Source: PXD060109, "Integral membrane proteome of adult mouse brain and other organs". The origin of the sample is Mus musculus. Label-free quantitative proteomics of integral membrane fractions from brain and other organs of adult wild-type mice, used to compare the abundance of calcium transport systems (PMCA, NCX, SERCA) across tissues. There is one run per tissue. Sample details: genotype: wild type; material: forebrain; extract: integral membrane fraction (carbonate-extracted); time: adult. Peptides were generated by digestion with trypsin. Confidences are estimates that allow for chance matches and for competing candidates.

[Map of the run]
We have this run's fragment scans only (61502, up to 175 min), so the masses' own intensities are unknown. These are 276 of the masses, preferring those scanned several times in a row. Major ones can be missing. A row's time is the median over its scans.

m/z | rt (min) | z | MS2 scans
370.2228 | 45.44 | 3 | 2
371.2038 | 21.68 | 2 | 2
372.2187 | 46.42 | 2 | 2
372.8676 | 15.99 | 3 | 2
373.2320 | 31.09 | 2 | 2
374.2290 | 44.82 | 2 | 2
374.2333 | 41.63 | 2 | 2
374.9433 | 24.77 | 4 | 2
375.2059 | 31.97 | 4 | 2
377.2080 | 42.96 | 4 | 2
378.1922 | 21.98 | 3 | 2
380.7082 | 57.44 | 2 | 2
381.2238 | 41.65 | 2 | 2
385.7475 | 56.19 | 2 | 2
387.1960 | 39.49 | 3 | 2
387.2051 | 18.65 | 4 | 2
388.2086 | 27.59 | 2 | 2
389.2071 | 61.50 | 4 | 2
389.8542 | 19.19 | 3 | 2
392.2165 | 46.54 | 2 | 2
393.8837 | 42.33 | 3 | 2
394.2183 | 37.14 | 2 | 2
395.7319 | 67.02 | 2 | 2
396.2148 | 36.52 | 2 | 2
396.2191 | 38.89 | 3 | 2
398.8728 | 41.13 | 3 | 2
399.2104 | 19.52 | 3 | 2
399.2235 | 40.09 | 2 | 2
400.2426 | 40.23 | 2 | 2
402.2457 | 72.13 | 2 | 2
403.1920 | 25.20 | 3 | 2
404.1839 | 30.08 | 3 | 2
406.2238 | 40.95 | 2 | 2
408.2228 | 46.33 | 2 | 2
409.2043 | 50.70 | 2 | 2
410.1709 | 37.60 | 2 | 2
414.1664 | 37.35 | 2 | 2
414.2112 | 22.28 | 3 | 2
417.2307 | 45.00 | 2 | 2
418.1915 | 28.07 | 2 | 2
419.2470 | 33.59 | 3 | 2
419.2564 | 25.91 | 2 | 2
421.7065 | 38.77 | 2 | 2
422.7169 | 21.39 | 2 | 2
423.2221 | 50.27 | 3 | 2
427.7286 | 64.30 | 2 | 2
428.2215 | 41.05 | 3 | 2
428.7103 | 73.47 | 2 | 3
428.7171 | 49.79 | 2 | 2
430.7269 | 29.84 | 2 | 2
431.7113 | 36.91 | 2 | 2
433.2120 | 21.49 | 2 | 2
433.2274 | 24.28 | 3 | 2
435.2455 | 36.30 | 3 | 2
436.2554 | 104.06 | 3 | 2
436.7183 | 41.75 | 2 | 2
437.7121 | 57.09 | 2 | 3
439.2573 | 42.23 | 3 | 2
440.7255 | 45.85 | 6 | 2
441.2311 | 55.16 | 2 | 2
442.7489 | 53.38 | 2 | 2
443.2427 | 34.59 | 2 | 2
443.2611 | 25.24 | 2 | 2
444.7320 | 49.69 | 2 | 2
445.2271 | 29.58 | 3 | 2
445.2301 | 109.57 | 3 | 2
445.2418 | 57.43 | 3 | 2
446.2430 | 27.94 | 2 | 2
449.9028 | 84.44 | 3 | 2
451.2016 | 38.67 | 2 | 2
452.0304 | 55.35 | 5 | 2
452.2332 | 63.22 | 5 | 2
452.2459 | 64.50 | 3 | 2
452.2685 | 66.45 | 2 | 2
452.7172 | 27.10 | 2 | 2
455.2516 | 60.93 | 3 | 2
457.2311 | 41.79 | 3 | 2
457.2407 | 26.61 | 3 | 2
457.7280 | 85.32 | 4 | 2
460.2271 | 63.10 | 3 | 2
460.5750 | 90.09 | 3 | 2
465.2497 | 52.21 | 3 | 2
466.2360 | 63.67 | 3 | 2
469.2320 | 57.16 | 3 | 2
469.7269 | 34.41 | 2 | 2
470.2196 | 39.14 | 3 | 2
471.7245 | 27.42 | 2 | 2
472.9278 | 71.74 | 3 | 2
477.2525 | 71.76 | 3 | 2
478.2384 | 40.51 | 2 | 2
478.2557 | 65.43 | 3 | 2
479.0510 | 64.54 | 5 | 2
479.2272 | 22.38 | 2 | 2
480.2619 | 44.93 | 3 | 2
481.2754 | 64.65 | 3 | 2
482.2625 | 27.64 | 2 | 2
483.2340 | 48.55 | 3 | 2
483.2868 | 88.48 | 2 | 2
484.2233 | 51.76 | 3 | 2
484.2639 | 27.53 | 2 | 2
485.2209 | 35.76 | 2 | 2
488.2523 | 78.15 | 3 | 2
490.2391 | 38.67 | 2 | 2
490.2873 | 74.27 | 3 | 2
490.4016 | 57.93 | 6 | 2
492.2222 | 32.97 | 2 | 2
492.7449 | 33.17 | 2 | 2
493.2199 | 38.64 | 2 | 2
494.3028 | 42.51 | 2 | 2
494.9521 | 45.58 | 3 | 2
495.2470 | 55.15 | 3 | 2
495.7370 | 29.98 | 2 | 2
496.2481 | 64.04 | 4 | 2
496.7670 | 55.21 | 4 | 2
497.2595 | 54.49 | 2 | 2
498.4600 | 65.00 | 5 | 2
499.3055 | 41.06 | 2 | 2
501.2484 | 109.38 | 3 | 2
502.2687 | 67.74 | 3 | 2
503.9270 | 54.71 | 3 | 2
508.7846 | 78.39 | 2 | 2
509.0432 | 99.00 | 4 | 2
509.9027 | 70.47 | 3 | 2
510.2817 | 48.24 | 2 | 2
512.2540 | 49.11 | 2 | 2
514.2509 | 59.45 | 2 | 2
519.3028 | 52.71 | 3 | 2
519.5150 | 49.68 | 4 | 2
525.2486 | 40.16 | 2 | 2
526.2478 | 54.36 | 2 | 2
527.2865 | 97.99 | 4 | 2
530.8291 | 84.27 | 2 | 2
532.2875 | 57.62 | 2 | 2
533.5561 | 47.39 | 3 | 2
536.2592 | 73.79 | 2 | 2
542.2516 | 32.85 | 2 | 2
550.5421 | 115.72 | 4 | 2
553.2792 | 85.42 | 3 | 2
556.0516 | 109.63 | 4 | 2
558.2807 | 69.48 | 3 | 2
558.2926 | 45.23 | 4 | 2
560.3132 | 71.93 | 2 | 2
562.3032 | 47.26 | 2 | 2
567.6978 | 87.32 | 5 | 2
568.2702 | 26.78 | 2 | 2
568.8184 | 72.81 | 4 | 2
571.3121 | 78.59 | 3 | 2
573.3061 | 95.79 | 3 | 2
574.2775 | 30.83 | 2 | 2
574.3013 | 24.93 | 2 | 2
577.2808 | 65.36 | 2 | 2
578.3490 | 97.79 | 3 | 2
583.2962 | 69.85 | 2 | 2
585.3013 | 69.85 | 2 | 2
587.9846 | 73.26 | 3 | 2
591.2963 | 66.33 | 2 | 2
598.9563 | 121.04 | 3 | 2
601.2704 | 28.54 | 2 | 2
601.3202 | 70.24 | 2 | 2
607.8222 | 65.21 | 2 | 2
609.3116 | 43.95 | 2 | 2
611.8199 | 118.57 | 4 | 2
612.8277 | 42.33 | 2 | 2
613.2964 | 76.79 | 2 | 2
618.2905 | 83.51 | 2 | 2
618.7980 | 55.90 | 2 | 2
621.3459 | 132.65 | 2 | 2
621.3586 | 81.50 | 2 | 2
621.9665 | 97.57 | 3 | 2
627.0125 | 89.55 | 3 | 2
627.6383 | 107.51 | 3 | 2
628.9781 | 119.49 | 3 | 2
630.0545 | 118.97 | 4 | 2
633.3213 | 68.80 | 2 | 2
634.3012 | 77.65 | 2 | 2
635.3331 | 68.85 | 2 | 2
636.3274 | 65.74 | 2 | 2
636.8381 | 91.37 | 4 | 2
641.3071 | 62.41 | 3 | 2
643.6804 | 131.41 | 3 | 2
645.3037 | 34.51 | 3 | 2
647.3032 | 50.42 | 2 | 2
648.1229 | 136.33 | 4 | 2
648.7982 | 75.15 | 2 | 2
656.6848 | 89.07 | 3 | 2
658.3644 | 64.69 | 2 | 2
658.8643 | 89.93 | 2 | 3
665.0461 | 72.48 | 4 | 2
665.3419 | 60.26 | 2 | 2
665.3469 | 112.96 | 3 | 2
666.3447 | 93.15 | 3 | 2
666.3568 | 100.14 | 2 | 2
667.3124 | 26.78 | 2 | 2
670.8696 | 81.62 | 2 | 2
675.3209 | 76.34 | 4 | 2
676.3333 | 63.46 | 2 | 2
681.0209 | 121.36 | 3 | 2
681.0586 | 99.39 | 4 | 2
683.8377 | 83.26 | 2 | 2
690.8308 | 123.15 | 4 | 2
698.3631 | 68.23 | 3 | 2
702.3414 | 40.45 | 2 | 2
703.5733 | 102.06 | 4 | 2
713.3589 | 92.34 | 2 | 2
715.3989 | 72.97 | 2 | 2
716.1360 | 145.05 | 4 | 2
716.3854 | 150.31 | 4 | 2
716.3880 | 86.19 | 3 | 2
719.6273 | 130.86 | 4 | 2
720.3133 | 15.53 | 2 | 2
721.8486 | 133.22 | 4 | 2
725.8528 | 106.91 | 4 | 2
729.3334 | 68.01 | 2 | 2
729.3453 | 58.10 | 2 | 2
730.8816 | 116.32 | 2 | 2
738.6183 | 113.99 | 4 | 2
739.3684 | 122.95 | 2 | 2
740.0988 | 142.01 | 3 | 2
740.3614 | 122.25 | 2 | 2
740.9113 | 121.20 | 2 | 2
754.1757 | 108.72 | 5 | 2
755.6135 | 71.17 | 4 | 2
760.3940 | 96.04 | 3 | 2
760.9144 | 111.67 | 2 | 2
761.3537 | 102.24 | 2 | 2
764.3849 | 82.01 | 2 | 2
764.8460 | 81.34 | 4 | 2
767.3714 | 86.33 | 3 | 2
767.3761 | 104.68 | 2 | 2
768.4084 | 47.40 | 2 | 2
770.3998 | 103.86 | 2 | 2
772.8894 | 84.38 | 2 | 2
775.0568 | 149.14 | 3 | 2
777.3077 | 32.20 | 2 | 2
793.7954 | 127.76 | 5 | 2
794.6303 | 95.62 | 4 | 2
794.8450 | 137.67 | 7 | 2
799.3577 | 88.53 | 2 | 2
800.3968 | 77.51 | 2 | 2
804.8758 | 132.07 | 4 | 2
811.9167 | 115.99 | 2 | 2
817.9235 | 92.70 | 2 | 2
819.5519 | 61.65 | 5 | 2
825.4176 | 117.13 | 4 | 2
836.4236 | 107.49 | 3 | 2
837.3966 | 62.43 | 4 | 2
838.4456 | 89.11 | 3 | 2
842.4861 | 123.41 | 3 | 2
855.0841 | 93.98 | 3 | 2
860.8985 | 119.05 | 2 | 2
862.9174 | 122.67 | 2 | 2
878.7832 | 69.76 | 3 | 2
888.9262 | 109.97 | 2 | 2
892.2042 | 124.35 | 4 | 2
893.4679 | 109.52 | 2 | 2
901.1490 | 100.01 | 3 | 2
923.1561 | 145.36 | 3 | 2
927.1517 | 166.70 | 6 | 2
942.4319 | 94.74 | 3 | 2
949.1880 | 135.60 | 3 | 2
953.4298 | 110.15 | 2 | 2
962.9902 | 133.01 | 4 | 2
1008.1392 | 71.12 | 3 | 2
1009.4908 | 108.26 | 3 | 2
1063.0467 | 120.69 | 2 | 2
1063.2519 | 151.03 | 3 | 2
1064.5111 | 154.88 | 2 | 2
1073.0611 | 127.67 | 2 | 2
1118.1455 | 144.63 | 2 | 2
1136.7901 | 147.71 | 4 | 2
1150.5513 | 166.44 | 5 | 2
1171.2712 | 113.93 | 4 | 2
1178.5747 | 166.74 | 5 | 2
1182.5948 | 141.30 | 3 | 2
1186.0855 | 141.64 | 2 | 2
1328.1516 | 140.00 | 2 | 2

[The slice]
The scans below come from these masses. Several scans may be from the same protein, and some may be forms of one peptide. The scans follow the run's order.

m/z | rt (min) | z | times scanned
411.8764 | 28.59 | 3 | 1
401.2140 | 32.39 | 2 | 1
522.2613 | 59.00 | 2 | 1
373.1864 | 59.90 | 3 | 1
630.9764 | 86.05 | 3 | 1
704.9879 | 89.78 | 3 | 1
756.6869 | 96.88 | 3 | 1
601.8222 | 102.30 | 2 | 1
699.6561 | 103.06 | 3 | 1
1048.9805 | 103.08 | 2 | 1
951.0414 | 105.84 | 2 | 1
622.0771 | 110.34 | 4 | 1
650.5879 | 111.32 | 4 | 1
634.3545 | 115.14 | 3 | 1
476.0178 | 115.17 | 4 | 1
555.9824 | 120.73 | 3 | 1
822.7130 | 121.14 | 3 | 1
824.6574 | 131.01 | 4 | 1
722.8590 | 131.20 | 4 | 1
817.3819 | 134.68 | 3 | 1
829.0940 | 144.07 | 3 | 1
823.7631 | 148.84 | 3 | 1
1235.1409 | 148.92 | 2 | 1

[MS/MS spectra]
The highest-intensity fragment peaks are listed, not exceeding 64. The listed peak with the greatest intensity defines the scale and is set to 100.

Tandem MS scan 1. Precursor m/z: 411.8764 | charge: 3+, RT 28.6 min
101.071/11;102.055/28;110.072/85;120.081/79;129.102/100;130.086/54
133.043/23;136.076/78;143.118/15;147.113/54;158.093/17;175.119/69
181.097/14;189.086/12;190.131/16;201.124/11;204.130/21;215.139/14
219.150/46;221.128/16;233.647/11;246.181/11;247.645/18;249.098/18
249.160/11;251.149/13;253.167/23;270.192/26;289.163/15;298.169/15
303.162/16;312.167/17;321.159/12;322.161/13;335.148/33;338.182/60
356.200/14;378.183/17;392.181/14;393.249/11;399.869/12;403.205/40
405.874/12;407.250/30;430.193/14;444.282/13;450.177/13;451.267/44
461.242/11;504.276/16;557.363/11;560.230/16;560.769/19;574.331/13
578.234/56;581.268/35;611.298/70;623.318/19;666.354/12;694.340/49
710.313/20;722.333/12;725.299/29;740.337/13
Labelled peaks: 175.119 y1; 338.182 y2; 451.267 y3; 611.298 y4; 740.337 y5; 560.769 y8^2; 270.192 b2; 407.250 b3; 204.130 b3^2; 247.645 b4^2; 623.318 b5; 312.167 b5^2; 392.181 b6^2; 158.093 y1-17; 321.159 y2-17; 722.333 y5-18; 253.167 b2-17; 303.162 b5-18^2; 405.874 prec-18^3; 102.055 imm E; 110.072 imm H; 133.043 imm C(cam); 136.076 imm Y
Proposed peptide: IRHSEC[Carbamidomethyl]IYR
Estimated confidence: confident
Not ruled out: none
Source protein: cAMP and cAMP-inhibited cGMP 3',5'-cyclic phosphodiesterase 10A (Pde10a, Q8CA95)

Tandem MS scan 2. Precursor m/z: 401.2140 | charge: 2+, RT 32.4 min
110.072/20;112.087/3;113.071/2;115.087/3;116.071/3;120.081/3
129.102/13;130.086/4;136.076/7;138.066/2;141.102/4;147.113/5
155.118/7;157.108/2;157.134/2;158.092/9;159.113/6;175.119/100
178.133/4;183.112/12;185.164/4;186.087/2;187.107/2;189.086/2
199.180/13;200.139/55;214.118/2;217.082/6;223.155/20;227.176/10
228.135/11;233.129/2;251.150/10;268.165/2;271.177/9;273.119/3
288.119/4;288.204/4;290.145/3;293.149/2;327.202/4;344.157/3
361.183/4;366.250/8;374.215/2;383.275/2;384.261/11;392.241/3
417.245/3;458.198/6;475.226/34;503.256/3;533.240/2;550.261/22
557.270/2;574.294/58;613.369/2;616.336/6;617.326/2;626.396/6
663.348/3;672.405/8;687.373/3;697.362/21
Labelled peaks: 175.119 y1; 290.145 y2; 361.183 y3; 475.226 y4; 574.294 y5; 687.373 y6; 228.135 b2; 327.202 b3; 157.108 y1-18; 158.092 y1-17; 273.119 y2-17; 344.157 y3-17; 458.198 y4-17; 557.270 y5-17; 200.139 a2; 186.087 int NA; 214.118 int VN; 112.087 imm R-17
Proposed peptide: NLVNADR
Estimated confidence: confident
Not ruled out: none
Source protein: cAMP and cAMP-inhibited cGMP 3',5'-cyclic phosphodiesterase 10A (Pde10a, Q8CA95)

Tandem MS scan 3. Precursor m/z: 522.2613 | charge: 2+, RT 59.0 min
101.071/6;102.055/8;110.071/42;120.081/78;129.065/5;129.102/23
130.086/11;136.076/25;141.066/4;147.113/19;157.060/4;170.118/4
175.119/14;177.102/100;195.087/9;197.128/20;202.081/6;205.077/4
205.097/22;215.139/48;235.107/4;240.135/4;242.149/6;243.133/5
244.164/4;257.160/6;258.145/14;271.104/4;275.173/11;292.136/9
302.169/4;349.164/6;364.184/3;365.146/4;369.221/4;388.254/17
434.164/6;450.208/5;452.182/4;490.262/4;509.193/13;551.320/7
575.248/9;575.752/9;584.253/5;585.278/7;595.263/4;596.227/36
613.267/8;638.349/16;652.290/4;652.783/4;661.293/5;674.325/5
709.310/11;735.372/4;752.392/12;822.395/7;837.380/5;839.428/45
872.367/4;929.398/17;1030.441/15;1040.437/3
Labelled peaks: 147.113 y1; 275.173 y2; 388.254 y3; 551.320 y4; 638.349 y5; 752.392 y6; 839.428 y7; 205.097 b2; 129.102 y1-18; 130.086 y1-17; 257.160 y2-18; 258.145 y2-17; 735.372 y6-17; 822.395 y7-17; 177.102 a2; 202.081 int SN; 235.107 int FS; 242.149 int LQ; 364.184 int SYL; 365.146 int NSY; 101.071 imm Q; 120.081 imm F; 136.076 imm Y
Proposed peptide: GFSNSYLQK
Estimated confidence: confident
Not ruled out: none
Source protein: cAMP and cAMP-inhibited cGMP 3',5'-cyclic phosphodiesterase 10A (Pde10a, Q8CA95)

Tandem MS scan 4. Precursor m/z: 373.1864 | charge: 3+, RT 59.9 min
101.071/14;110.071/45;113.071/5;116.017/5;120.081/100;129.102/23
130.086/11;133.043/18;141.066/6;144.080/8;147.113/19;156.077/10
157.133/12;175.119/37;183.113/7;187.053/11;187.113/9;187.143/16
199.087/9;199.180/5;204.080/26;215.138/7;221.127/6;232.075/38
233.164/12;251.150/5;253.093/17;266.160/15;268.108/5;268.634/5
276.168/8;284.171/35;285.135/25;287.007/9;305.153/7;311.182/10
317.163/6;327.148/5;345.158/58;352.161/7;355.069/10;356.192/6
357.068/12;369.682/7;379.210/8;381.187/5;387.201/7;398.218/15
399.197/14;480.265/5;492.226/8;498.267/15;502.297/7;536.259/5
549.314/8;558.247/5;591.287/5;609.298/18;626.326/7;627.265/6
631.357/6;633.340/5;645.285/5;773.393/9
Labelled peaks: 147.113 y1; 284.171 y2; 399.197 y3; 498.267 y4; 626.326 y5; 773.393 y6; 387.201 y6^2; 232.075 b2; 345.158 b3; 492.226 b4; 129.102 y1-18; 130.086 y1-17; 266.160 y2-18; 381.187 y3-18; 609.298 y5-17; 305.153 y5-17^2; 327.148 b3-18; 133.043 a1; 204.080 a2; 317.163 a3; 253.093 int DH; 352.161 int VDH; 101.071 imm Q; 110.071 imm H; 120.081 imm F
Proposed peptide: C[Carbamidomethyl]ALFQVDHK
Estimated confidence: confident
Not ruled out: none
Source protein: cAMP and cAMP-inhibited cGMP 3',5'-cyclic phosphodiesterase 10A (Pde10a, Q8CA95)

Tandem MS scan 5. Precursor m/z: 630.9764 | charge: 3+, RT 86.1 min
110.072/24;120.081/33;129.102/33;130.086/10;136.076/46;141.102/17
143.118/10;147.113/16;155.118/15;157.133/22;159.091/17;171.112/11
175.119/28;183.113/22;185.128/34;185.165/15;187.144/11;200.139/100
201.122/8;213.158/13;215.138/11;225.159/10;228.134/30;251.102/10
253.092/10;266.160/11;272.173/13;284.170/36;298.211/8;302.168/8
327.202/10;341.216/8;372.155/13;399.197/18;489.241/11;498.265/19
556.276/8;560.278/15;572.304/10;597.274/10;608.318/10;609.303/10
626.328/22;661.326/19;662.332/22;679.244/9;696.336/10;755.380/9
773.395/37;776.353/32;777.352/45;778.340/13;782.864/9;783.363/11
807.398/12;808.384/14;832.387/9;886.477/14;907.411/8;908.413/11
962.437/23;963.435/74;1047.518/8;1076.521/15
Against scan 4, the neutral mass is about 773.37 Da heavier. Recurring here: that scan's y1, y2, y3, y4, y5 and y6.
Labelled peaks: 147.113 y1; 284.170 y2; 399.197 y3; 498.265 y4; 626.328 y5; 773.395 y6; 886.477 y7; 782.864 y13^2; 832.387 y14^2; 228.134 b2; 327.202 b3; 129.102 y1-18; 130.086 y1-17; 266.160 y2-18; 608.318 y5-18; 755.380 y6-18; 609.303 b6-18; 200.139 a2; 110.072 imm H; 120.081 imm F; 783.363 y13^2 M+1
Proposed peptide: NLVNADRC[Trioxidation]ALFQVDHK
Estimated confidence: leaning
Not ruled out: none
Source protein: cAMP and cAMP-inhibited cGMP 3',5'-cyclic phosphodiesterase 10A (Pde10a, Q8CA95), if the peptide is right

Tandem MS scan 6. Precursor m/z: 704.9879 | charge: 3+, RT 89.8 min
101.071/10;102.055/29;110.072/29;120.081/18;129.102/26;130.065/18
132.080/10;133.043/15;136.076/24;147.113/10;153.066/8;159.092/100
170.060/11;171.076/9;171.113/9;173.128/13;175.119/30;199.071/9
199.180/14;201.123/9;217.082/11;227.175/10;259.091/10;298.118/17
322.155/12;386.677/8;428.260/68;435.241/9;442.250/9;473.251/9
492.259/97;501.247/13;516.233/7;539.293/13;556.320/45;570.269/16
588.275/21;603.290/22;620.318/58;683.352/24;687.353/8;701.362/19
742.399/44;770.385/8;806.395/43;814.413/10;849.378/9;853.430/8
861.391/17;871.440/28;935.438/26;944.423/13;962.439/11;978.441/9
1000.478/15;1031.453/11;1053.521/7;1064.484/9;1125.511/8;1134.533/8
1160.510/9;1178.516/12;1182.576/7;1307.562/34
Labelled peaks: 175.119 y1; 322.155 y2; 435.241 y3; 492.259 y4; 620.318 y5; 806.395 y6; 935.438 y7; 1064.484 y8; 201.123 b2; 501.247 b4; 588.275 b5; 701.362 b6; 861.391 b7; 962.439 b8; 1178.516 b10; 1307.562 b11; 153.066 y2-17^2; 428.260 y4-64; 556.320 y5-64; 603.290 y5-17; 742.399 y6-64; 871.440 y7-64; 1000.478 y8-64; 570.269 b5-18; 683.352 b6-18; 944.423 b8-18; 1031.453 b9-18; 516.233 b9-18^2; 1160.510 b10-18; 173.128 a2; 473.251 a4; 171.113 int GL; 199.071 int SE-18; 217.082 int SE; 259.091 int EE; 101.071 imm Q; 102.055 imm E; 110.072 imm H; 133.043 imm C(cam); 136.076 imm Y; 159.092 imm W
Proposed peptide: LSYHSIC[Carbamidomethyl]TSEEWQGLM[Oxidation]R
Estimated confidence: confident
Not ruled out: none
Source protein: cAMP and cAMP-inhibited cGMP 3',5'-cyclic phosphodiesterase 10A (Pde10a, Q8CA95)

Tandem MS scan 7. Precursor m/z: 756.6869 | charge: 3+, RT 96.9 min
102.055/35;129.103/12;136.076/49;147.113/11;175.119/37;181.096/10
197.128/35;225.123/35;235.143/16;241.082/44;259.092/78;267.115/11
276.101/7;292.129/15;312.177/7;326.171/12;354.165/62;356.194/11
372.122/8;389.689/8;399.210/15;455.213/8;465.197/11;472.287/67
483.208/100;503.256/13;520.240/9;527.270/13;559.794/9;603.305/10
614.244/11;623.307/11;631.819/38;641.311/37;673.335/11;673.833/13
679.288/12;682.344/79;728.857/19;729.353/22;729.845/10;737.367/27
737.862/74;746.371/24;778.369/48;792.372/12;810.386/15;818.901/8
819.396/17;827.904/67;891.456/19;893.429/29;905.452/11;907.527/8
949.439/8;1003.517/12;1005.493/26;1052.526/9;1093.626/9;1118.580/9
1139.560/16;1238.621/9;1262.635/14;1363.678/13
Labelled peaks: 175.119 y1; 312.177 y2; 399.210 y3; 527.270 y4; 641.311 y5; 778.369 y6; 389.689 y6^2; 891.456 y7; 1005.493 y8; 503.256 y8^2; 1118.580 y9; 559.794 y9^2; 603.305 y10^2; 1262.635 y11; 631.819 y11^2; 1363.678 y12; 682.344 y12^2; 746.371 y13^2; 827.904 y14^2; 893.429 y15^2; 225.123 b2; 354.165 b3; 483.208 b4; 614.244 b5; 623.307 y5-18; 673.335 y12-18^2; 673.833 y12-17^2; 737.367 y13-18^2; 737.862 y13-17^2; 818.901 y14-18^2; 819.396 y14-17^2; 949.439 y16-17^2; 465.197 b4-18; 197.128 a2; 326.171 a3; 455.213 a4; 241.082 int EE-18; 259.092 int EE; 292.129 int YQ; 102.055 imm E; 136.076 imm Y
Proposed peptide: [Gln->pyro-Glu]-QLEEMYQTGSLNLHNQSHR
Estimated confidence: confident
Not ruled out: none
Source protein: cAMP and cAMP-inhibited cGMP 3',5'-cyclic phosphodiesterase 10A (Pde10a, Q8CA95)

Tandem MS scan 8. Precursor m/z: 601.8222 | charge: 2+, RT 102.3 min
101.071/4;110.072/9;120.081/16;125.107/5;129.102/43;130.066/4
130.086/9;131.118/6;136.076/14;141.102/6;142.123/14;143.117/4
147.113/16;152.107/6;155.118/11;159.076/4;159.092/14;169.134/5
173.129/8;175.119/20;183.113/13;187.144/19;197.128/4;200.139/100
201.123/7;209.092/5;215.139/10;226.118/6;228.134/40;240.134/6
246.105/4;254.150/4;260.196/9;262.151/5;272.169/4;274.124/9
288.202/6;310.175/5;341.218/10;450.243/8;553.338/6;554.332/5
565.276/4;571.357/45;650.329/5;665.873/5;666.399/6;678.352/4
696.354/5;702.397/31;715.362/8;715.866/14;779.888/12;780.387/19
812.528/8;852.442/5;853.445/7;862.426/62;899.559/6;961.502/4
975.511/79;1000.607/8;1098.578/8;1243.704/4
Labelled peaks: 175.119 y1; 262.151 y2; 571.357 y5; 702.397 y6; 862.426 y7; 975.511 y8; 228.134 b2; 341.218 b3; 554.332 y5-17; 200.139 a2; 274.124 int LC[Carbamidomethyl]
Proposed peptide: NILC[Carbamidomethyl]MPIVSR
Estimated confidence: confident
Not ruled out: none
Source protein: cAMP and cAMP-inhibited cGMP 3',5'-cyclic phosphodiesterase 10A (Pde10a, Q8CA95)
Probable co-eluting peptide: LTGSLSGWTSPKDVILK/3 at m/z 601.34, with 147.113 y1; 215.139 b2; 260.196 y2; 812.528 y7; 899.559 y8; 1000.607 y9; 1243.704 y11

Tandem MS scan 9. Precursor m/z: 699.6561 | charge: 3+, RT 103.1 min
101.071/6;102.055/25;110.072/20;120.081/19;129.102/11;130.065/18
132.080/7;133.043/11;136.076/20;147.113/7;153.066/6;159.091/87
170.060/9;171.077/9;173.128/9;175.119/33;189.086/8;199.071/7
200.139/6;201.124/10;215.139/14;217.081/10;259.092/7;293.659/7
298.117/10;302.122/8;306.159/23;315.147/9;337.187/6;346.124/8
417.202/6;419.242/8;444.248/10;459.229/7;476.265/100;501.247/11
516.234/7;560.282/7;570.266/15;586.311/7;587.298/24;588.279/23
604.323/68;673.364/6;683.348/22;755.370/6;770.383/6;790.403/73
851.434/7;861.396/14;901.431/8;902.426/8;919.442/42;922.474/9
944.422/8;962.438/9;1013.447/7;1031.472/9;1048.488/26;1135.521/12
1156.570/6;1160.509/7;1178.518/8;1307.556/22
Against scan 6, this peptide measures about 16.00 Da lighter. Shared peaks include scan 6's b2, b4, b5, b7, b8, b10, b11 and y1. Shifted by that mass: that scan's y2 to 306.159, y3 to 419.242, y4 to 476.265, y5 to 604.323, y6 to 790.403.
Labelled peaks: 175.119 y1; 306.159 y2; 419.242 y3; 476.265 y4; 604.323 y5; 790.403 y6; 919.442 y7; 1048.488 y8; 1135.521 y9; 201.124 b2; 501.247 b4; 588.279 b5; 861.396 b7; 962.438 b8; 1178.518 b10; 1307.556 b11; 587.298 y5-17; 901.431 y7-18; 902.426 y7-17; 570.266 b5-18; 683.348 b6-18; 944.422 b8-18; 516.234 b9-18^2; 1160.509 b10-18; 173.128 a2; 560.282 a5; 171.077 int TS-18; 189.086 int TS; 199.071 int SE-18; 217.081 int SE; 259.092 int EE; 315.147 int WQ; 346.124 int SEE; 101.071 imm Q; 102.055 imm E; 110.072 imm H; 133.043 imm C(cam); 136.076 imm Y; 159.091 imm W
Proposed peptide: LSYHSIC[Carbamidomethyl]TSEEWQGLMR
Estimated confidence: confident
Not ruled out: none
Source protein: cAMP and cAMP-inhibited cGMP 3',5'-cyclic phosphodiesterase 10A (Pde10a, Q8CA95)

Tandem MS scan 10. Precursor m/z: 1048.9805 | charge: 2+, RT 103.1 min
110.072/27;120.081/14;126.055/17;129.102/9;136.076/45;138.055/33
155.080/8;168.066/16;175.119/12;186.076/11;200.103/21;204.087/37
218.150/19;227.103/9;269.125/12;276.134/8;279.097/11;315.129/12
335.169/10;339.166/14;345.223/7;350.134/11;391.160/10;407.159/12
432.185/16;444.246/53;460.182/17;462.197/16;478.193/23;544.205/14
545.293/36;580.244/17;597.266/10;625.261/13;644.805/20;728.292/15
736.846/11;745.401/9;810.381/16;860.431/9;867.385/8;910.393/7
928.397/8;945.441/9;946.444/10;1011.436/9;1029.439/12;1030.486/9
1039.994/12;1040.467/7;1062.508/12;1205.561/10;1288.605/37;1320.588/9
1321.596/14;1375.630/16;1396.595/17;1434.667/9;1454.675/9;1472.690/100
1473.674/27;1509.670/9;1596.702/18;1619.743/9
Labelled peaks: 175.119 y1; 1396.595 y11; 1509.670 y12; 1596.702 y13; 867.385 y14^2; 1040.467 prec-17^2; 110.072 imm H; 136.076 imm Y
Proposed peptide: LSYHSIC[Carbamidomethyl]TSEEWQGLMR
Estimated confidence: fairly confident
Not ruled out: none
Source protein: cAMP and cAMP-inhibited cGMP 3',5'-cyclic phosphodiesterase 10A (Pde10a, Q8CA95)

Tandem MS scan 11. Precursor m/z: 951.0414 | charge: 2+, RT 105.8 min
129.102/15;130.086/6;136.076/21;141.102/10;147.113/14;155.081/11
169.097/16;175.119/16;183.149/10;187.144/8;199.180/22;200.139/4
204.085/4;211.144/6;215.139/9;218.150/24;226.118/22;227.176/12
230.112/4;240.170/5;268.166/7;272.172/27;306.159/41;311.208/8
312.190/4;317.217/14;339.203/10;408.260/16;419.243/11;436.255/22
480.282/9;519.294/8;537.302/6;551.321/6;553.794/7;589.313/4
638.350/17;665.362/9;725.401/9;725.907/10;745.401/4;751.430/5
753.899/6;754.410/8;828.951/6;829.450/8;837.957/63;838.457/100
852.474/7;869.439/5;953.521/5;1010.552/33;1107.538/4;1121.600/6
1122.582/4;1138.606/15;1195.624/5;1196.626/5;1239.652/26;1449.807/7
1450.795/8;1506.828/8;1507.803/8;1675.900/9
Labelled peaks: 147.113 y1; 218.150 y2; 317.217 y3; 480.282 y4; 551.321 y5; 638.350 y6; 751.430 y7; 852.474 y8; 953.521 y9; 1010.552 y10; 1138.606 y11; 1239.652 y12; 1449.807 y14; 725.401 y14^2; 1506.828 y15; 753.899 y15^2; 837.957 y17^2; 227.176 b2; 129.102 y1-18; 130.086 y1-17; 200.139 y2-18; 1121.600 y11-17; 745.401 y15-17^2; 828.951 y17-18^2; 829.450 y17-17^2; 199.180 a2; 141.102 int PA-28; 155.081 int GP; 169.097 int PA; 183.149 int IP-28; 187.144 int IT-28; 211.144 int IP; 215.139 int IT; 226.118 int PAG; 230.112 int TQ; 268.166 int GPI; 312.190 int PIT; 339.203 int IPAG; 436.255 int PAGPI; 537.302 int PAGPIT; 136.076 imm Y; 725.907 y14^2 M+1; 838.457 y17^2 M+1
Proposed peptide: LIPAGPITQGTTISAYVAK
Estimated confidence: confident
Not ruled out: none
Source protein: cAMP and cAMP-inhibited cGMP 3',5'-cyclic phosphodiesterase 10A (Pde10a, Q8CA95)

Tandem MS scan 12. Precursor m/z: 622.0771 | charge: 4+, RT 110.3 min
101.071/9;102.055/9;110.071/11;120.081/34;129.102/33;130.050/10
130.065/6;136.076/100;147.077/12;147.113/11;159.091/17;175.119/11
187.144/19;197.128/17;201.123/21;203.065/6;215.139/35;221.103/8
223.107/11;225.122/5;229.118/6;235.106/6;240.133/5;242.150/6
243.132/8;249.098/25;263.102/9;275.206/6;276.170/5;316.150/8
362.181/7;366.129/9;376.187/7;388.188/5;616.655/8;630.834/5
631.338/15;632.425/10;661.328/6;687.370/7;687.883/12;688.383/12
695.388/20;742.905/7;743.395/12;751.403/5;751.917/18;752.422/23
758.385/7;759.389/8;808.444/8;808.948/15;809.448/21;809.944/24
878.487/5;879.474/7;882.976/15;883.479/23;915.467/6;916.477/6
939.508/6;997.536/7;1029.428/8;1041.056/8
Labelled peaks: 147.113 y1; 275.206 y2; 695.388 y12^2; 751.917 y13^2; 809.448 y14^2; 882.976 y15^2; 939.508 y16^2; 243.132 b2; 129.102 y1-18; 225.122 b2-18; 388.188 b3-18; 102.055 a1; 215.139 a2; 316.150 int SDL; 366.129 int YSD; 376.187 int DLF; 120.081 imm F; 136.076 imm Y; 752.422 y13^2 M+1; 809.944 y14^2 M+1; 883.479 y15^2 M+1
Proposed peptide: ELYSDLFDIGEEKEGKPIFKK
Estimated confidence: fairly confident
Not ruled out: none
Source protein: cAMP and cAMP-inhibited cGMP 3',5'-cyclic phosphodiesterase 10A (Pde10a, Q8CA95)

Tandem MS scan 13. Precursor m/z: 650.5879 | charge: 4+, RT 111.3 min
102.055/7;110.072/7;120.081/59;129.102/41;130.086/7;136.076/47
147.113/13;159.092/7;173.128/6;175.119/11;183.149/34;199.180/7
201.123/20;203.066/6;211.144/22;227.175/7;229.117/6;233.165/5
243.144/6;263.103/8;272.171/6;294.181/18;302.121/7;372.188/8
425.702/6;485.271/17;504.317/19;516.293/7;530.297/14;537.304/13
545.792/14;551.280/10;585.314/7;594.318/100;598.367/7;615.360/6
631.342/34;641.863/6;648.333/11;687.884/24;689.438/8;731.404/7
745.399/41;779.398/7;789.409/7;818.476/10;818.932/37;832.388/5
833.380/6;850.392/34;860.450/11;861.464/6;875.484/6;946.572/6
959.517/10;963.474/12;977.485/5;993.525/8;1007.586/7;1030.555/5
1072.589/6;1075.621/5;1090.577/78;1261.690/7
Labelled peaks: 147.113 y1; 294.181 y2; 504.317 y4; 689.438 y6; 818.476 y7; 946.572 y8; 1075.621 y9; 631.342 y11^2; 687.884 y12^2; 745.399 y13^2; 818.932 y14^2; 243.144 b2; 372.188 b3; 485.271 b4; 648.333 b5; 850.392 b7; 425.702 b7^2; 963.474 b8; 129.102 y1-18; 130.086 y1-17; 594.318 y10-17^2; 832.388 b7-18; 201.123 int DL-28; 203.066 int SD; 229.117 int DL; 263.103 int FD; 102.055 imm E; 120.081 imm F; 136.076 imm Y
Proposed peptide: NKELYSDLFDIGEEKEGKPIFK
Estimated confidence: confident
Not ruled out: none
Source protein: cAMP and cAMP-inhibited cGMP 3',5'-cyclic phosphodiesterase 10A (Pde10a, Q8CA95)
Probable co-eluting peptide: LPPTLLDQFEK/2 at m/z 650.86, with 211.144 b2; 551.280 y4; 779.398 y6; 993.525 y8; 1090.577 y9

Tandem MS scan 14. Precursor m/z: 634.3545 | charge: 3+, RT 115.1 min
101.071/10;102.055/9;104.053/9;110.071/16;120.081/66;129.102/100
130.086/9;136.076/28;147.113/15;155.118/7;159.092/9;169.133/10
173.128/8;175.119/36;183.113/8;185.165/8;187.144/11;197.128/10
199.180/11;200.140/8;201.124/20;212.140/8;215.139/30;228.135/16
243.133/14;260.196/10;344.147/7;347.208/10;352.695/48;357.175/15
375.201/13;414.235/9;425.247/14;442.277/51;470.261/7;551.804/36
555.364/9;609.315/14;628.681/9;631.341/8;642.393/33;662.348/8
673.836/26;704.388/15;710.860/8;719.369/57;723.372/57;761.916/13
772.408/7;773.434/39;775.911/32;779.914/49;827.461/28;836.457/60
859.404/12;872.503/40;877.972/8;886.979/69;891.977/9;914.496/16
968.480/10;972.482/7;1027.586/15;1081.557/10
Labelled peaks: 175.119 y1; 704.388 y5; 352.695 y5^2; 551.804 y9^2; 609.315 y10^2; 673.836 y11^2; 723.372 y12^2; 779.914 y13^2; 836.457 y14^2; 886.979 y15^2; 859.404 y7-17; 972.482 y8-17; 877.972 y15-18^2; 212.140 b2-18; 628.681 prec-17^3; 187.144 int TL-28; 197.128 int TL-18; 215.139 int TL; 344.147 int VED; 102.055 imm E; 120.081 imm F
Proposed peptide: KTLLVEDILGDERFPR
Estimated confidence: confident
Not ruled out: none
Source protein: cAMP and cAMP-inhibited cGMP 3',5'-cyclic phosphodiesterase 10A (Pde10a, Q8CA95)

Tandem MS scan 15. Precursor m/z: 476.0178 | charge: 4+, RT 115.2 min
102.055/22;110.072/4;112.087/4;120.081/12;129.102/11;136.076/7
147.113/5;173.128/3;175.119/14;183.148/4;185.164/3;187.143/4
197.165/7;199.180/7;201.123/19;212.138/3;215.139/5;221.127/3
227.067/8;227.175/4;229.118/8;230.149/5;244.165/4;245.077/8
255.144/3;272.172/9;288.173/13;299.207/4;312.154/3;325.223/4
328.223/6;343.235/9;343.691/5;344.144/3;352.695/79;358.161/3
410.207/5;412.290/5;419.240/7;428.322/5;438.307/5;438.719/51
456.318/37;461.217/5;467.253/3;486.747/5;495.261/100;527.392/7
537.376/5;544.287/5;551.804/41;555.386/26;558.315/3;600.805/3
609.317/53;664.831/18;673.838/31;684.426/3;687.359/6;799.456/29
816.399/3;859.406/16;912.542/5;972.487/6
The same neutral mass as scan 14, in a different charge state and at about the same time. Shared peaks include scan 14's y1, y5^2, y9^2, y10^2 and y11^2.
Labelled peaks: 175.119 y1; 272.172 y2; 419.240 y3; 288.173 y4^2; 352.695 y5^2; 410.207 y6^2; 438.719 y7^2; 495.261 y8^2; 551.804 y9^2; 609.317 y10^2; 673.838 y11^2; 230.149 b2; 343.235 b3; 456.318 b4; 555.386 b5; 684.426 b6; 799.456 b7; 912.542 b8; 255.144 y2-17; 558.315 y4-17; 687.359 y5-17; 343.691 y5-18^2; 859.406 y7-17; 972.487 y8-17; 486.747 y8-17^2; 600.805 y10-17^2; 664.831 y11-18^2; 212.138 b2-18; 325.223 b3-18; 438.307 b4-18; 537.376 b5-18; 428.322 a4; 527.392 a5; 187.143 int TL-28; 199.180 int LL-28; 201.123 int VE-28; 215.139 int TL; 227.067 int ED-18; 227.175 int LL; 229.118 int VE; 245.077 int ED; 328.223 int TLL; 344.144 int VED; 358.161 int EDI; 102.055 imm E; 112.087 imm R-17; 120.081 imm F
Proposed peptide: KTLLVEDILGDERFPR
Estimated confidence: confident
Not ruled out: none
Source protein: cAMP and cAMP-inhibited cGMP 3',5'-cyclic phosphodiesterase 10A (Pde10a, Q8CA95)

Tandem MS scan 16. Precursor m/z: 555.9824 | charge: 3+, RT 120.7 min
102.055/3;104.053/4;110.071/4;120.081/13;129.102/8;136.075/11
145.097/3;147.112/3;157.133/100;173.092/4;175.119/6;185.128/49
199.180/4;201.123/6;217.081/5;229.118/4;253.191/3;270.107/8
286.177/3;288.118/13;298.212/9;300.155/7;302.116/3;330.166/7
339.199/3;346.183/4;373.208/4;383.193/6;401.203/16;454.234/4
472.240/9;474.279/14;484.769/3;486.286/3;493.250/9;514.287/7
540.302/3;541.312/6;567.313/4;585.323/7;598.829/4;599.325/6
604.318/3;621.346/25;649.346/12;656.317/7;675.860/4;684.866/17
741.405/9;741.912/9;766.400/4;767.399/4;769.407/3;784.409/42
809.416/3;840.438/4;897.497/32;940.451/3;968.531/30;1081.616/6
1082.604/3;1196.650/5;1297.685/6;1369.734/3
Labelled peaks: 147.112 y1; 474.279 y4; 621.346 y5; 784.409 y6; 897.497 y7; 968.531 y8; 484.769 y8^2; 1081.616 y9; 541.312 y9^2; 1196.650 y10; 598.829 y10^2; 1297.685 y11; 649.346 y11^2; 684.866 y12^2; 741.405 y13^2; 185.128 b2; 298.212 b3; 585.323 b6; 129.102 y1-18; 604.318 y5-17; 675.860 y12-18^2; 567.313 b6-18; 157.133 a2; 145.097 int AT-28; 173.092 int AT; 201.123 int DL-28; 217.081 int TD; 229.118 int DL; 270.107 int ATD-18; 286.177 int IAT; 288.118 int ATD; 300.155 int DLA; 330.166 int TDL; 401.203 int IATD; 120.081 imm F; 136.075 imm Y; 741.912 y13^2 M+1
Proposed peptide: AIIATDLALYFGNRK
Estimated confidence: confident
Not ruled out: none
Source protein: cAMP and cAMP-inhibited cGMP 3',5'-cyclic phosphodiesterase 10A (Pde10a, Q8CA95)

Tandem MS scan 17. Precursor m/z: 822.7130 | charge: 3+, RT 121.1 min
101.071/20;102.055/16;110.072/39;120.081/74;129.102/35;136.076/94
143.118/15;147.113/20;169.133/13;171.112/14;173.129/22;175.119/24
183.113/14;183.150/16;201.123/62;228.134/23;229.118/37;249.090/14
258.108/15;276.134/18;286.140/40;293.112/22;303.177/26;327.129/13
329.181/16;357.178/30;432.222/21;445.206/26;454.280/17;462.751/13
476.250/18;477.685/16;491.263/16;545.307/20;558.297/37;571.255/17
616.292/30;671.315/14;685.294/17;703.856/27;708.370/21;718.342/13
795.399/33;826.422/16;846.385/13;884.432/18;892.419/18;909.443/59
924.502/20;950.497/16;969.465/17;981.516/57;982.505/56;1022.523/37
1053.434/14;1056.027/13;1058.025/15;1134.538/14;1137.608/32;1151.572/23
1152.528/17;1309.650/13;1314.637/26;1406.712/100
Labelled peaks: 175.119 y1; 303.177 y2; 432.222 y3; 545.307 y4; 708.370 y5; 795.399 y6; 909.443 y7; 1022.523 y8; 1151.572 y9; 1314.637 y10; 1053.434 b9; 892.419 y7-17; 1134.538 y9-17; 101.071 imm Q; 102.055 imm E; 136.076 imm Y
Proposed peptide: YQDTNM[Oxidation]QGVVYELNSYIEQR
Estimated confidence: confident
Not ruled out: none
Source protein: cAMP and cAMP-inhibited cGMP 3',5'-cyclic phosphodiesterase 10A (Pde10a, Q8CA95)
Probable co-eluting peptide: VEGAFPVTM[Oxidation]LPGDGVGPELMHAVK/3 at m/z 823.08, with 147.113 y1; 229.118 b2; 286.140 b3; 357.178 b4; 454.280 y4; 924.502 y8; 981.516 y9; 1137.608 y11; 1406.712 y14

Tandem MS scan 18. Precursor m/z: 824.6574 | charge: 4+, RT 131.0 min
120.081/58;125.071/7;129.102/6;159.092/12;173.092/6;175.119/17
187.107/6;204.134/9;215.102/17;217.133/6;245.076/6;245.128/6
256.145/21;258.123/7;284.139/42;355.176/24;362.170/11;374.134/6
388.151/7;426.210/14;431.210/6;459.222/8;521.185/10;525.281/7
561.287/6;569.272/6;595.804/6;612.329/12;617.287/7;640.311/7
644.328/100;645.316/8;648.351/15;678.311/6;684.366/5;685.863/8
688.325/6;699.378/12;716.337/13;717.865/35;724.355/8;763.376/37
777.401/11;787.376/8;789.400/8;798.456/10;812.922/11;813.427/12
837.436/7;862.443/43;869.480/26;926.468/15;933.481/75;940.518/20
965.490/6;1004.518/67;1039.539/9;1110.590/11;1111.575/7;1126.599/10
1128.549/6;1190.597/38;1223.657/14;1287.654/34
Labelled peaks: 175.119 y1; 789.400 y6; 926.468 y7; 1039.539 y8; 1110.590 y9; 684.366 y12^2; 777.401 y13^2; 812.922 y14^2; 869.480 y15^2; 644.328 y5-17; 678.311 b12-18^2; 173.092 a2; 120.081 imm F; 159.092 imm W; 813.427 y14^2 M+1
Proposed peptide: EAFC[Carbamidomethyl]LSHQEVATANLAWASVAIHQVQVC[Carbamidomethyl]R
Estimated confidence: fairly confident
Not ruled out: none
Source protein: cAMP and cAMP-inhibited cGMP 3',5'-cyclic phosphodiesterase 10A (Pde10a, Q8CA95)

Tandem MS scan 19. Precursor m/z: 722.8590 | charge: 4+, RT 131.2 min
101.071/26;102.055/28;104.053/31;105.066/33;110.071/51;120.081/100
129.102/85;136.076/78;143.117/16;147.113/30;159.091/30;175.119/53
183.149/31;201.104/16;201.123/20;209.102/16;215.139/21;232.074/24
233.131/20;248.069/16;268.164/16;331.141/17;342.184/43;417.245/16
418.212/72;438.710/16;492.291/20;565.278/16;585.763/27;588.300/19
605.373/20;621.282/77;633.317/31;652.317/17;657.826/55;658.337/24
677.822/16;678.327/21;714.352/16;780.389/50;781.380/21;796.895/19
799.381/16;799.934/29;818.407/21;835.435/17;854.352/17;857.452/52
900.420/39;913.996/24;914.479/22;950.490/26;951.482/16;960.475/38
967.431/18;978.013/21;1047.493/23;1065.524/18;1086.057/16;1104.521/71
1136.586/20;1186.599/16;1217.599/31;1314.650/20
Labelled peaks: 175.119 y1; 417.245 y3; 633.317 y5; 780.389 y6; 950.490 y8; 209.102 b2; 438.710 b8^2; 585.763 b10^2; 621.282 b11^2; 677.822 b12^2; 101.071 imm Q; 102.055 imm E; 104.053 imm M; 110.071 imm H; 120.081 imm F; 136.076 imm Y; 678.327 b12^2 M+1
Proposed peptide: HAVTVAHC[Carbamidomethyl]MYAILQNNNGLFTDLER via the M+1 peak
Estimated confidence: tentative
Not ruled out: HAVTVAHC[Carbamidomethyl]MYAILQNNN[Deamidated]GLFTDLER [doubtful]
Deamidation and a 13C precursor both add about 1 Da.
Source protein: cAMP and cAMP-inhibited cGMP 3',5'-cyclic phosphodiesterase 10A (Pde10a, Q8CA95)

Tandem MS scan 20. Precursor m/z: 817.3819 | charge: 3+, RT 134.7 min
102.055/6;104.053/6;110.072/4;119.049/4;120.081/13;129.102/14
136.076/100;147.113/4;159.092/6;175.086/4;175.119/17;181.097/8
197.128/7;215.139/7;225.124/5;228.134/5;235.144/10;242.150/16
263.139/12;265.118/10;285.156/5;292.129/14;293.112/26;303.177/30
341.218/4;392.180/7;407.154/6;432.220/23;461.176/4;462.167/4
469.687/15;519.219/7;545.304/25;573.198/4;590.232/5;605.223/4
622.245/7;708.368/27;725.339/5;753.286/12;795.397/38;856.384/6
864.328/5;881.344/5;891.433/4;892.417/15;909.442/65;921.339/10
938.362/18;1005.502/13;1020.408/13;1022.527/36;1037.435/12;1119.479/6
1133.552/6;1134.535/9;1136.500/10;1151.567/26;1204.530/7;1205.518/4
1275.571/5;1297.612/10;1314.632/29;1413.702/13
Relative to scan 17, the neutral mass is about 15.99 Da lighter. Recurring here: scan 17's y3, y4, y5, y6, y7, y8, y9 and y10. Shifted by that mass: that scan's b9 to 1037.435.
Labelled peaks: 175.119 y1; 303.177 y2; 432.220 y3; 545.304 y4; 708.368 y5; 795.397 y6; 909.442 y7; 1022.527 y8; 1151.567 y9; 1314.632 y10; 1413.702 y11; 292.129 b2; 407.154 b3; 622.245 b5; 753.286 b6; 881.344 b7; 938.362 b8; 1037.435 b9; 1136.500 b10; 891.433 y7-18; 892.417 y7-17; 1005.502 y8-17; 1133.552 y9-18; 1134.535 y9-17; 1297.612 y10-17; 605.223 b5-17; 921.339 b8-17; 1020.408 b9-17; 1119.479 b10-17; 228.134 int LN; 235.144 int VY-28; 263.139 int VY; 265.118 int YE-28; 285.156 int QGV; 293.112 int YE; 392.180 int VYE; 462.167 int DTNM; 102.055 imm E; 104.053 imm M; 136.076 imm Y
Proposed peptide: YQDTNMQGVVYELNSYIEQR
Estimated confidence: confident
Not ruled out: none
Source protein: cAMP and cAMP-inhibited cGMP 3',5'-cyclic phosphodiesterase 10A (Pde10a, Q8CA95)

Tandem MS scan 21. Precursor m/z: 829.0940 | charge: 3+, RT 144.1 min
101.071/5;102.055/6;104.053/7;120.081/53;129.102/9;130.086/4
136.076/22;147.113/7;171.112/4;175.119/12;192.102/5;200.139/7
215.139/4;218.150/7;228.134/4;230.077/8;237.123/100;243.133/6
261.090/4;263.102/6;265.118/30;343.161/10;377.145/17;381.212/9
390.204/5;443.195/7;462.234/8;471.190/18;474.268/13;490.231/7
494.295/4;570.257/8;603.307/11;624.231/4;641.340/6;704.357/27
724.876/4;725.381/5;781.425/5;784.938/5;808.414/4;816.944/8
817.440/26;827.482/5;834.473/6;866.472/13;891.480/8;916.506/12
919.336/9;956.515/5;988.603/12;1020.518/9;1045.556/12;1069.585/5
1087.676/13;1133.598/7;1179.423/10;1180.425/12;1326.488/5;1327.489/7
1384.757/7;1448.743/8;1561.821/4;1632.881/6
Labelled peaks: 147.113 y1; 218.150 y2; 381.212 y3; 494.295 y4; 641.340 y5; 891.480 y7; 1020.518 y8; 1133.598 y9; 1448.743 y12; 724.876 y12^2; 1561.821 y13; 781.425 y13^2; 1632.881 y14; 816.944 y14^2; 866.472 y15^2; 265.118 b2; 129.102 y1-18; 130.086 y1-17; 200.139 y2-18; 827.482 y7-64; 956.515 y8-64; 784.938 y14-64^2; 808.414 y14-17^2; 834.473 y15-64^2; 624.231 b5-17; 237.123 a2; 171.112 int VA; 215.139 int LE-28; 228.134 int NI; 230.077 int DN; 243.133 int LE; 263.102 int FD; 343.161 int DNI; 377.145 int FDN; 490.231 int FDNI; 102.055 imm E; 104.053 imm M; 120.081 imm F; 136.076 imm Y; 725.381 y12^2 M+1
Proposed peptide: TYFDNIVAIDSLLEHIM[Oxidation]IYAK
Estimated confidence: confident
Not ruled out: none
Source protein: cAMP and cAMP-inhibited cGMP 3',5'-cyclic phosphodiesterase 10A (Pde10a, Q8CA95)
Probable co-eluting peptide: NPEGDENYMEFLEVLTEGLER/3 at m/z 828.71, with 175.119 y1; 474.268 y4; 603.307 y5; 704.357 y6; 817.440 y7; 916.506 y8; 1045.556 y9; 1179.423 b10; 1326.488 b11

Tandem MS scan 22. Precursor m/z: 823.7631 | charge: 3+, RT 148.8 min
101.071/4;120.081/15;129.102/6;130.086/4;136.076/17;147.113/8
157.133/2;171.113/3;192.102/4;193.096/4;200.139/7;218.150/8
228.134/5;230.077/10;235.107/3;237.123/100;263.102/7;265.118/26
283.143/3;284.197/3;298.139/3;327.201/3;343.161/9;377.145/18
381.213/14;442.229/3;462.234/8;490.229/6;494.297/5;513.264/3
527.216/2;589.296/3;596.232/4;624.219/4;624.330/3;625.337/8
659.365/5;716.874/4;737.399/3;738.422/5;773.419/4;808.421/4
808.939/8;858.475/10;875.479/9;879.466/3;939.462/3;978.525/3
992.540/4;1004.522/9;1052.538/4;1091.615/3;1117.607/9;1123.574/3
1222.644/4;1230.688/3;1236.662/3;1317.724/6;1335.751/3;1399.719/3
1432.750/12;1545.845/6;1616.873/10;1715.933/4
Relative to scan 21, this peptide measures about 15.99 Da lighter. Shared peaks include that scan's b2, y1, y2, y3 and y4. Moved by the same mass: scan 21's y5 to 625.337, y7 to 875.479, y8 to 1004.522, y9 to 1117.607, y12 to 1432.750.
Labelled peaks: 147.113 y1; 218.150 y2; 381.213 y3; 494.297 y4; 625.337 y5; 738.422 y6; 875.479 y7; 1004.522 y8; 1117.607 y9; 1230.688 y10; 1317.724 y11; 659.365 y11^2; 1432.750 y12; 716.874 y12^2; 1545.845 y13; 773.419 y13^2; 1616.873 y14; 808.939 y14^2; 1715.933 y15; 858.475 y15^2; 265.118 b2; 527.216 b4; 129.102 y1-18; 130.086 y1-17; 200.139 y2-18; 237.123 a2; 171.113 int VA; 228.134 int NI; 230.077 int DN; 235.107 int YA; 263.102 int FD; 284.197 int IVA; 327.201 int NIV; 343.161 int DNI; 377.145 int FDN; 442.229 int DNIV; 490.229 int FDNI; 120.081 imm F; 136.076 imm Y
Proposed peptide: TYFDNIVAIDSLLEHIMIYAK
Estimated confidence: confident
Not ruled out: none
Source protein: cAMP and cAMP-inhibited cGMP 3',5'-cyclic phosphodiesterase 10A (Pde10a, Q8CA95)

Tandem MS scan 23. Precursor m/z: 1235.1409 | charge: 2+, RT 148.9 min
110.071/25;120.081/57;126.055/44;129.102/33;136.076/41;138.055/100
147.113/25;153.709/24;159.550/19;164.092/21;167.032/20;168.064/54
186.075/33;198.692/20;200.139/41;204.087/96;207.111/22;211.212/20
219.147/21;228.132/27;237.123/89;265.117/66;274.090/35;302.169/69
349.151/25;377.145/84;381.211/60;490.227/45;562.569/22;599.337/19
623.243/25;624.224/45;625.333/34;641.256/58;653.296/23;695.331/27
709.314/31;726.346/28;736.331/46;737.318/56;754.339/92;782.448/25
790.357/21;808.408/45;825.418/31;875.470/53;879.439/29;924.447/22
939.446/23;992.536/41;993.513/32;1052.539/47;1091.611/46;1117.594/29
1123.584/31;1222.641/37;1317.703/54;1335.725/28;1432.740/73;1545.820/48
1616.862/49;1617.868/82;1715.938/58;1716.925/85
The same neutral mass as scan 22, in a different charge state and at about the same time. The peaks in common include that scan's y5, y7, y9, y11, y12, y13, y14 and y15.
Labelled peaks: 147.113 y1; 381.211 y3; 625.333 y5; 875.470 y7; 1117.594 y9; 1317.703 y11; 1432.740 y12; 1545.820 y13; 1616.862 y14; 1715.938 y15; 265.117 b2; 641.256 b5; 754.339 b6; 924.447 b8; 129.102 y1-18; 200.139 y2-18; 623.243 b5-18; 624.224 b5-17; 736.331 b6-18; 737.318 b6-17; 237.123 a2; 726.346 a6; 228.132 int NI; 377.145 int FDN; 490.227 int FDNI; 110.071 imm H; 120.081 imm F; 136.076 imm Y; 1617.868 y14 M+1
Proposed peptide: TYFDNIVAIDSLLEHIMIYAK
Estimated confidence: confident
Not ruled out: none
Source protein: cAMP and cAMP-inhibited cGMP 3',5'-cyclic phosphodiesterase 10A (Pde10a, Q8CA95)

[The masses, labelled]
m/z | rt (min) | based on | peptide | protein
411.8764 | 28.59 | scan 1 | IRHSEC[Carbamidomethyl]IYR | Pde10a
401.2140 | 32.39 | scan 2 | NLVNADR | Pde10a
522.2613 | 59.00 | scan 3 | GFSNSYLQK | Pde10a
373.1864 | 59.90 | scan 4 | C[Carbamidomethyl]ALFQVDHK | Pde10a
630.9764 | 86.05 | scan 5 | NLVNADRC[Trioxidation]ALFQVDHK (uncertain) | Pde10a, if the peptide is right
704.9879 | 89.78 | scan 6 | LSYHSIC[Carbamidomethyl]TSEEWQGLM[Oxidation]R | Pde10a
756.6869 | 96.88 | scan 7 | [Gln->pyro-Glu]-QLEEMYQTGSLNLHNQSHR | Pde10a
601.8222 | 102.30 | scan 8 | NILC[Carbamidomethyl]MPIVSR | Pde10a
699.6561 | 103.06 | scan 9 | LSYHSIC[Carbamidomethyl]TSEEWQGLMR | Pde10a
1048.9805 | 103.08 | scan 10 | LSYHSIC[Carbamidomethyl]TSEEWQGLMR | Pde10a
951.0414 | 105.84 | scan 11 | LIPAGPITQGTTISAYVAK | Pde10a
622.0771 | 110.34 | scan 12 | ELYSDLFDIGEEKEGKPIFKK | Pde10a
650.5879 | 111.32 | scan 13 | NKELYSDLFDIGEEKEGKPIFK | Pde10a
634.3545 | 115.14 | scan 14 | KTLLVEDILGDERFPR | Pde10a
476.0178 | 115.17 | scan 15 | KTLLVEDILGDERFPR | Pde10a
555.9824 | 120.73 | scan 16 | AIIATDLALYFGNRK | Pde10a
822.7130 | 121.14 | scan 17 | YQDTNM[Oxidation]QGVVYELNSYIEQR | Pde10a
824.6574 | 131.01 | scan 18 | EAFC[Carbamidomethyl]LSHQEVATANLAWASVAIHQVQVC[Carbamidomethyl]R | Pde10a
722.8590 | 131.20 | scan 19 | HAVTVAHC[Carbamidomethyl]MYAILQNNNGLFTDLER via the M+1 peak (uncertain) | Pde10a
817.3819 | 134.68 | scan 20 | YQDTNMQGVVYELNSYIEQR | Pde10a
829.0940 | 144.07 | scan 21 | TYFDNIVAIDSLLEHIM[Oxidation]IYAK | Pde10a
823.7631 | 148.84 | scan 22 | TYFDNIVAIDSLLEHIMIYAK | Pde10a
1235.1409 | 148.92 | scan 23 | TYFDNIVAIDSLLEHIMIYAK | Pde10a

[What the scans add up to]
- Scans 1, 2, 3, 4, 6, 7, 8, 9, 10, 11, 12, 13, 14, 15, 16, 17, 18, 19, 20, 21, 22 and 23: 16 peptides of cAMP and cAMP-inhibited cGMP 3',5'-cyclic phosphodiesterase 10A (Pde10a, Q8CA95). These scans cover residues 70-89, 143-161, 164-179, 217-245, 263-322, 370-379, 425-433, 439-455, 523-547, 563-571 and 623-656 of its 790 residues. Scan 5 may belong here too.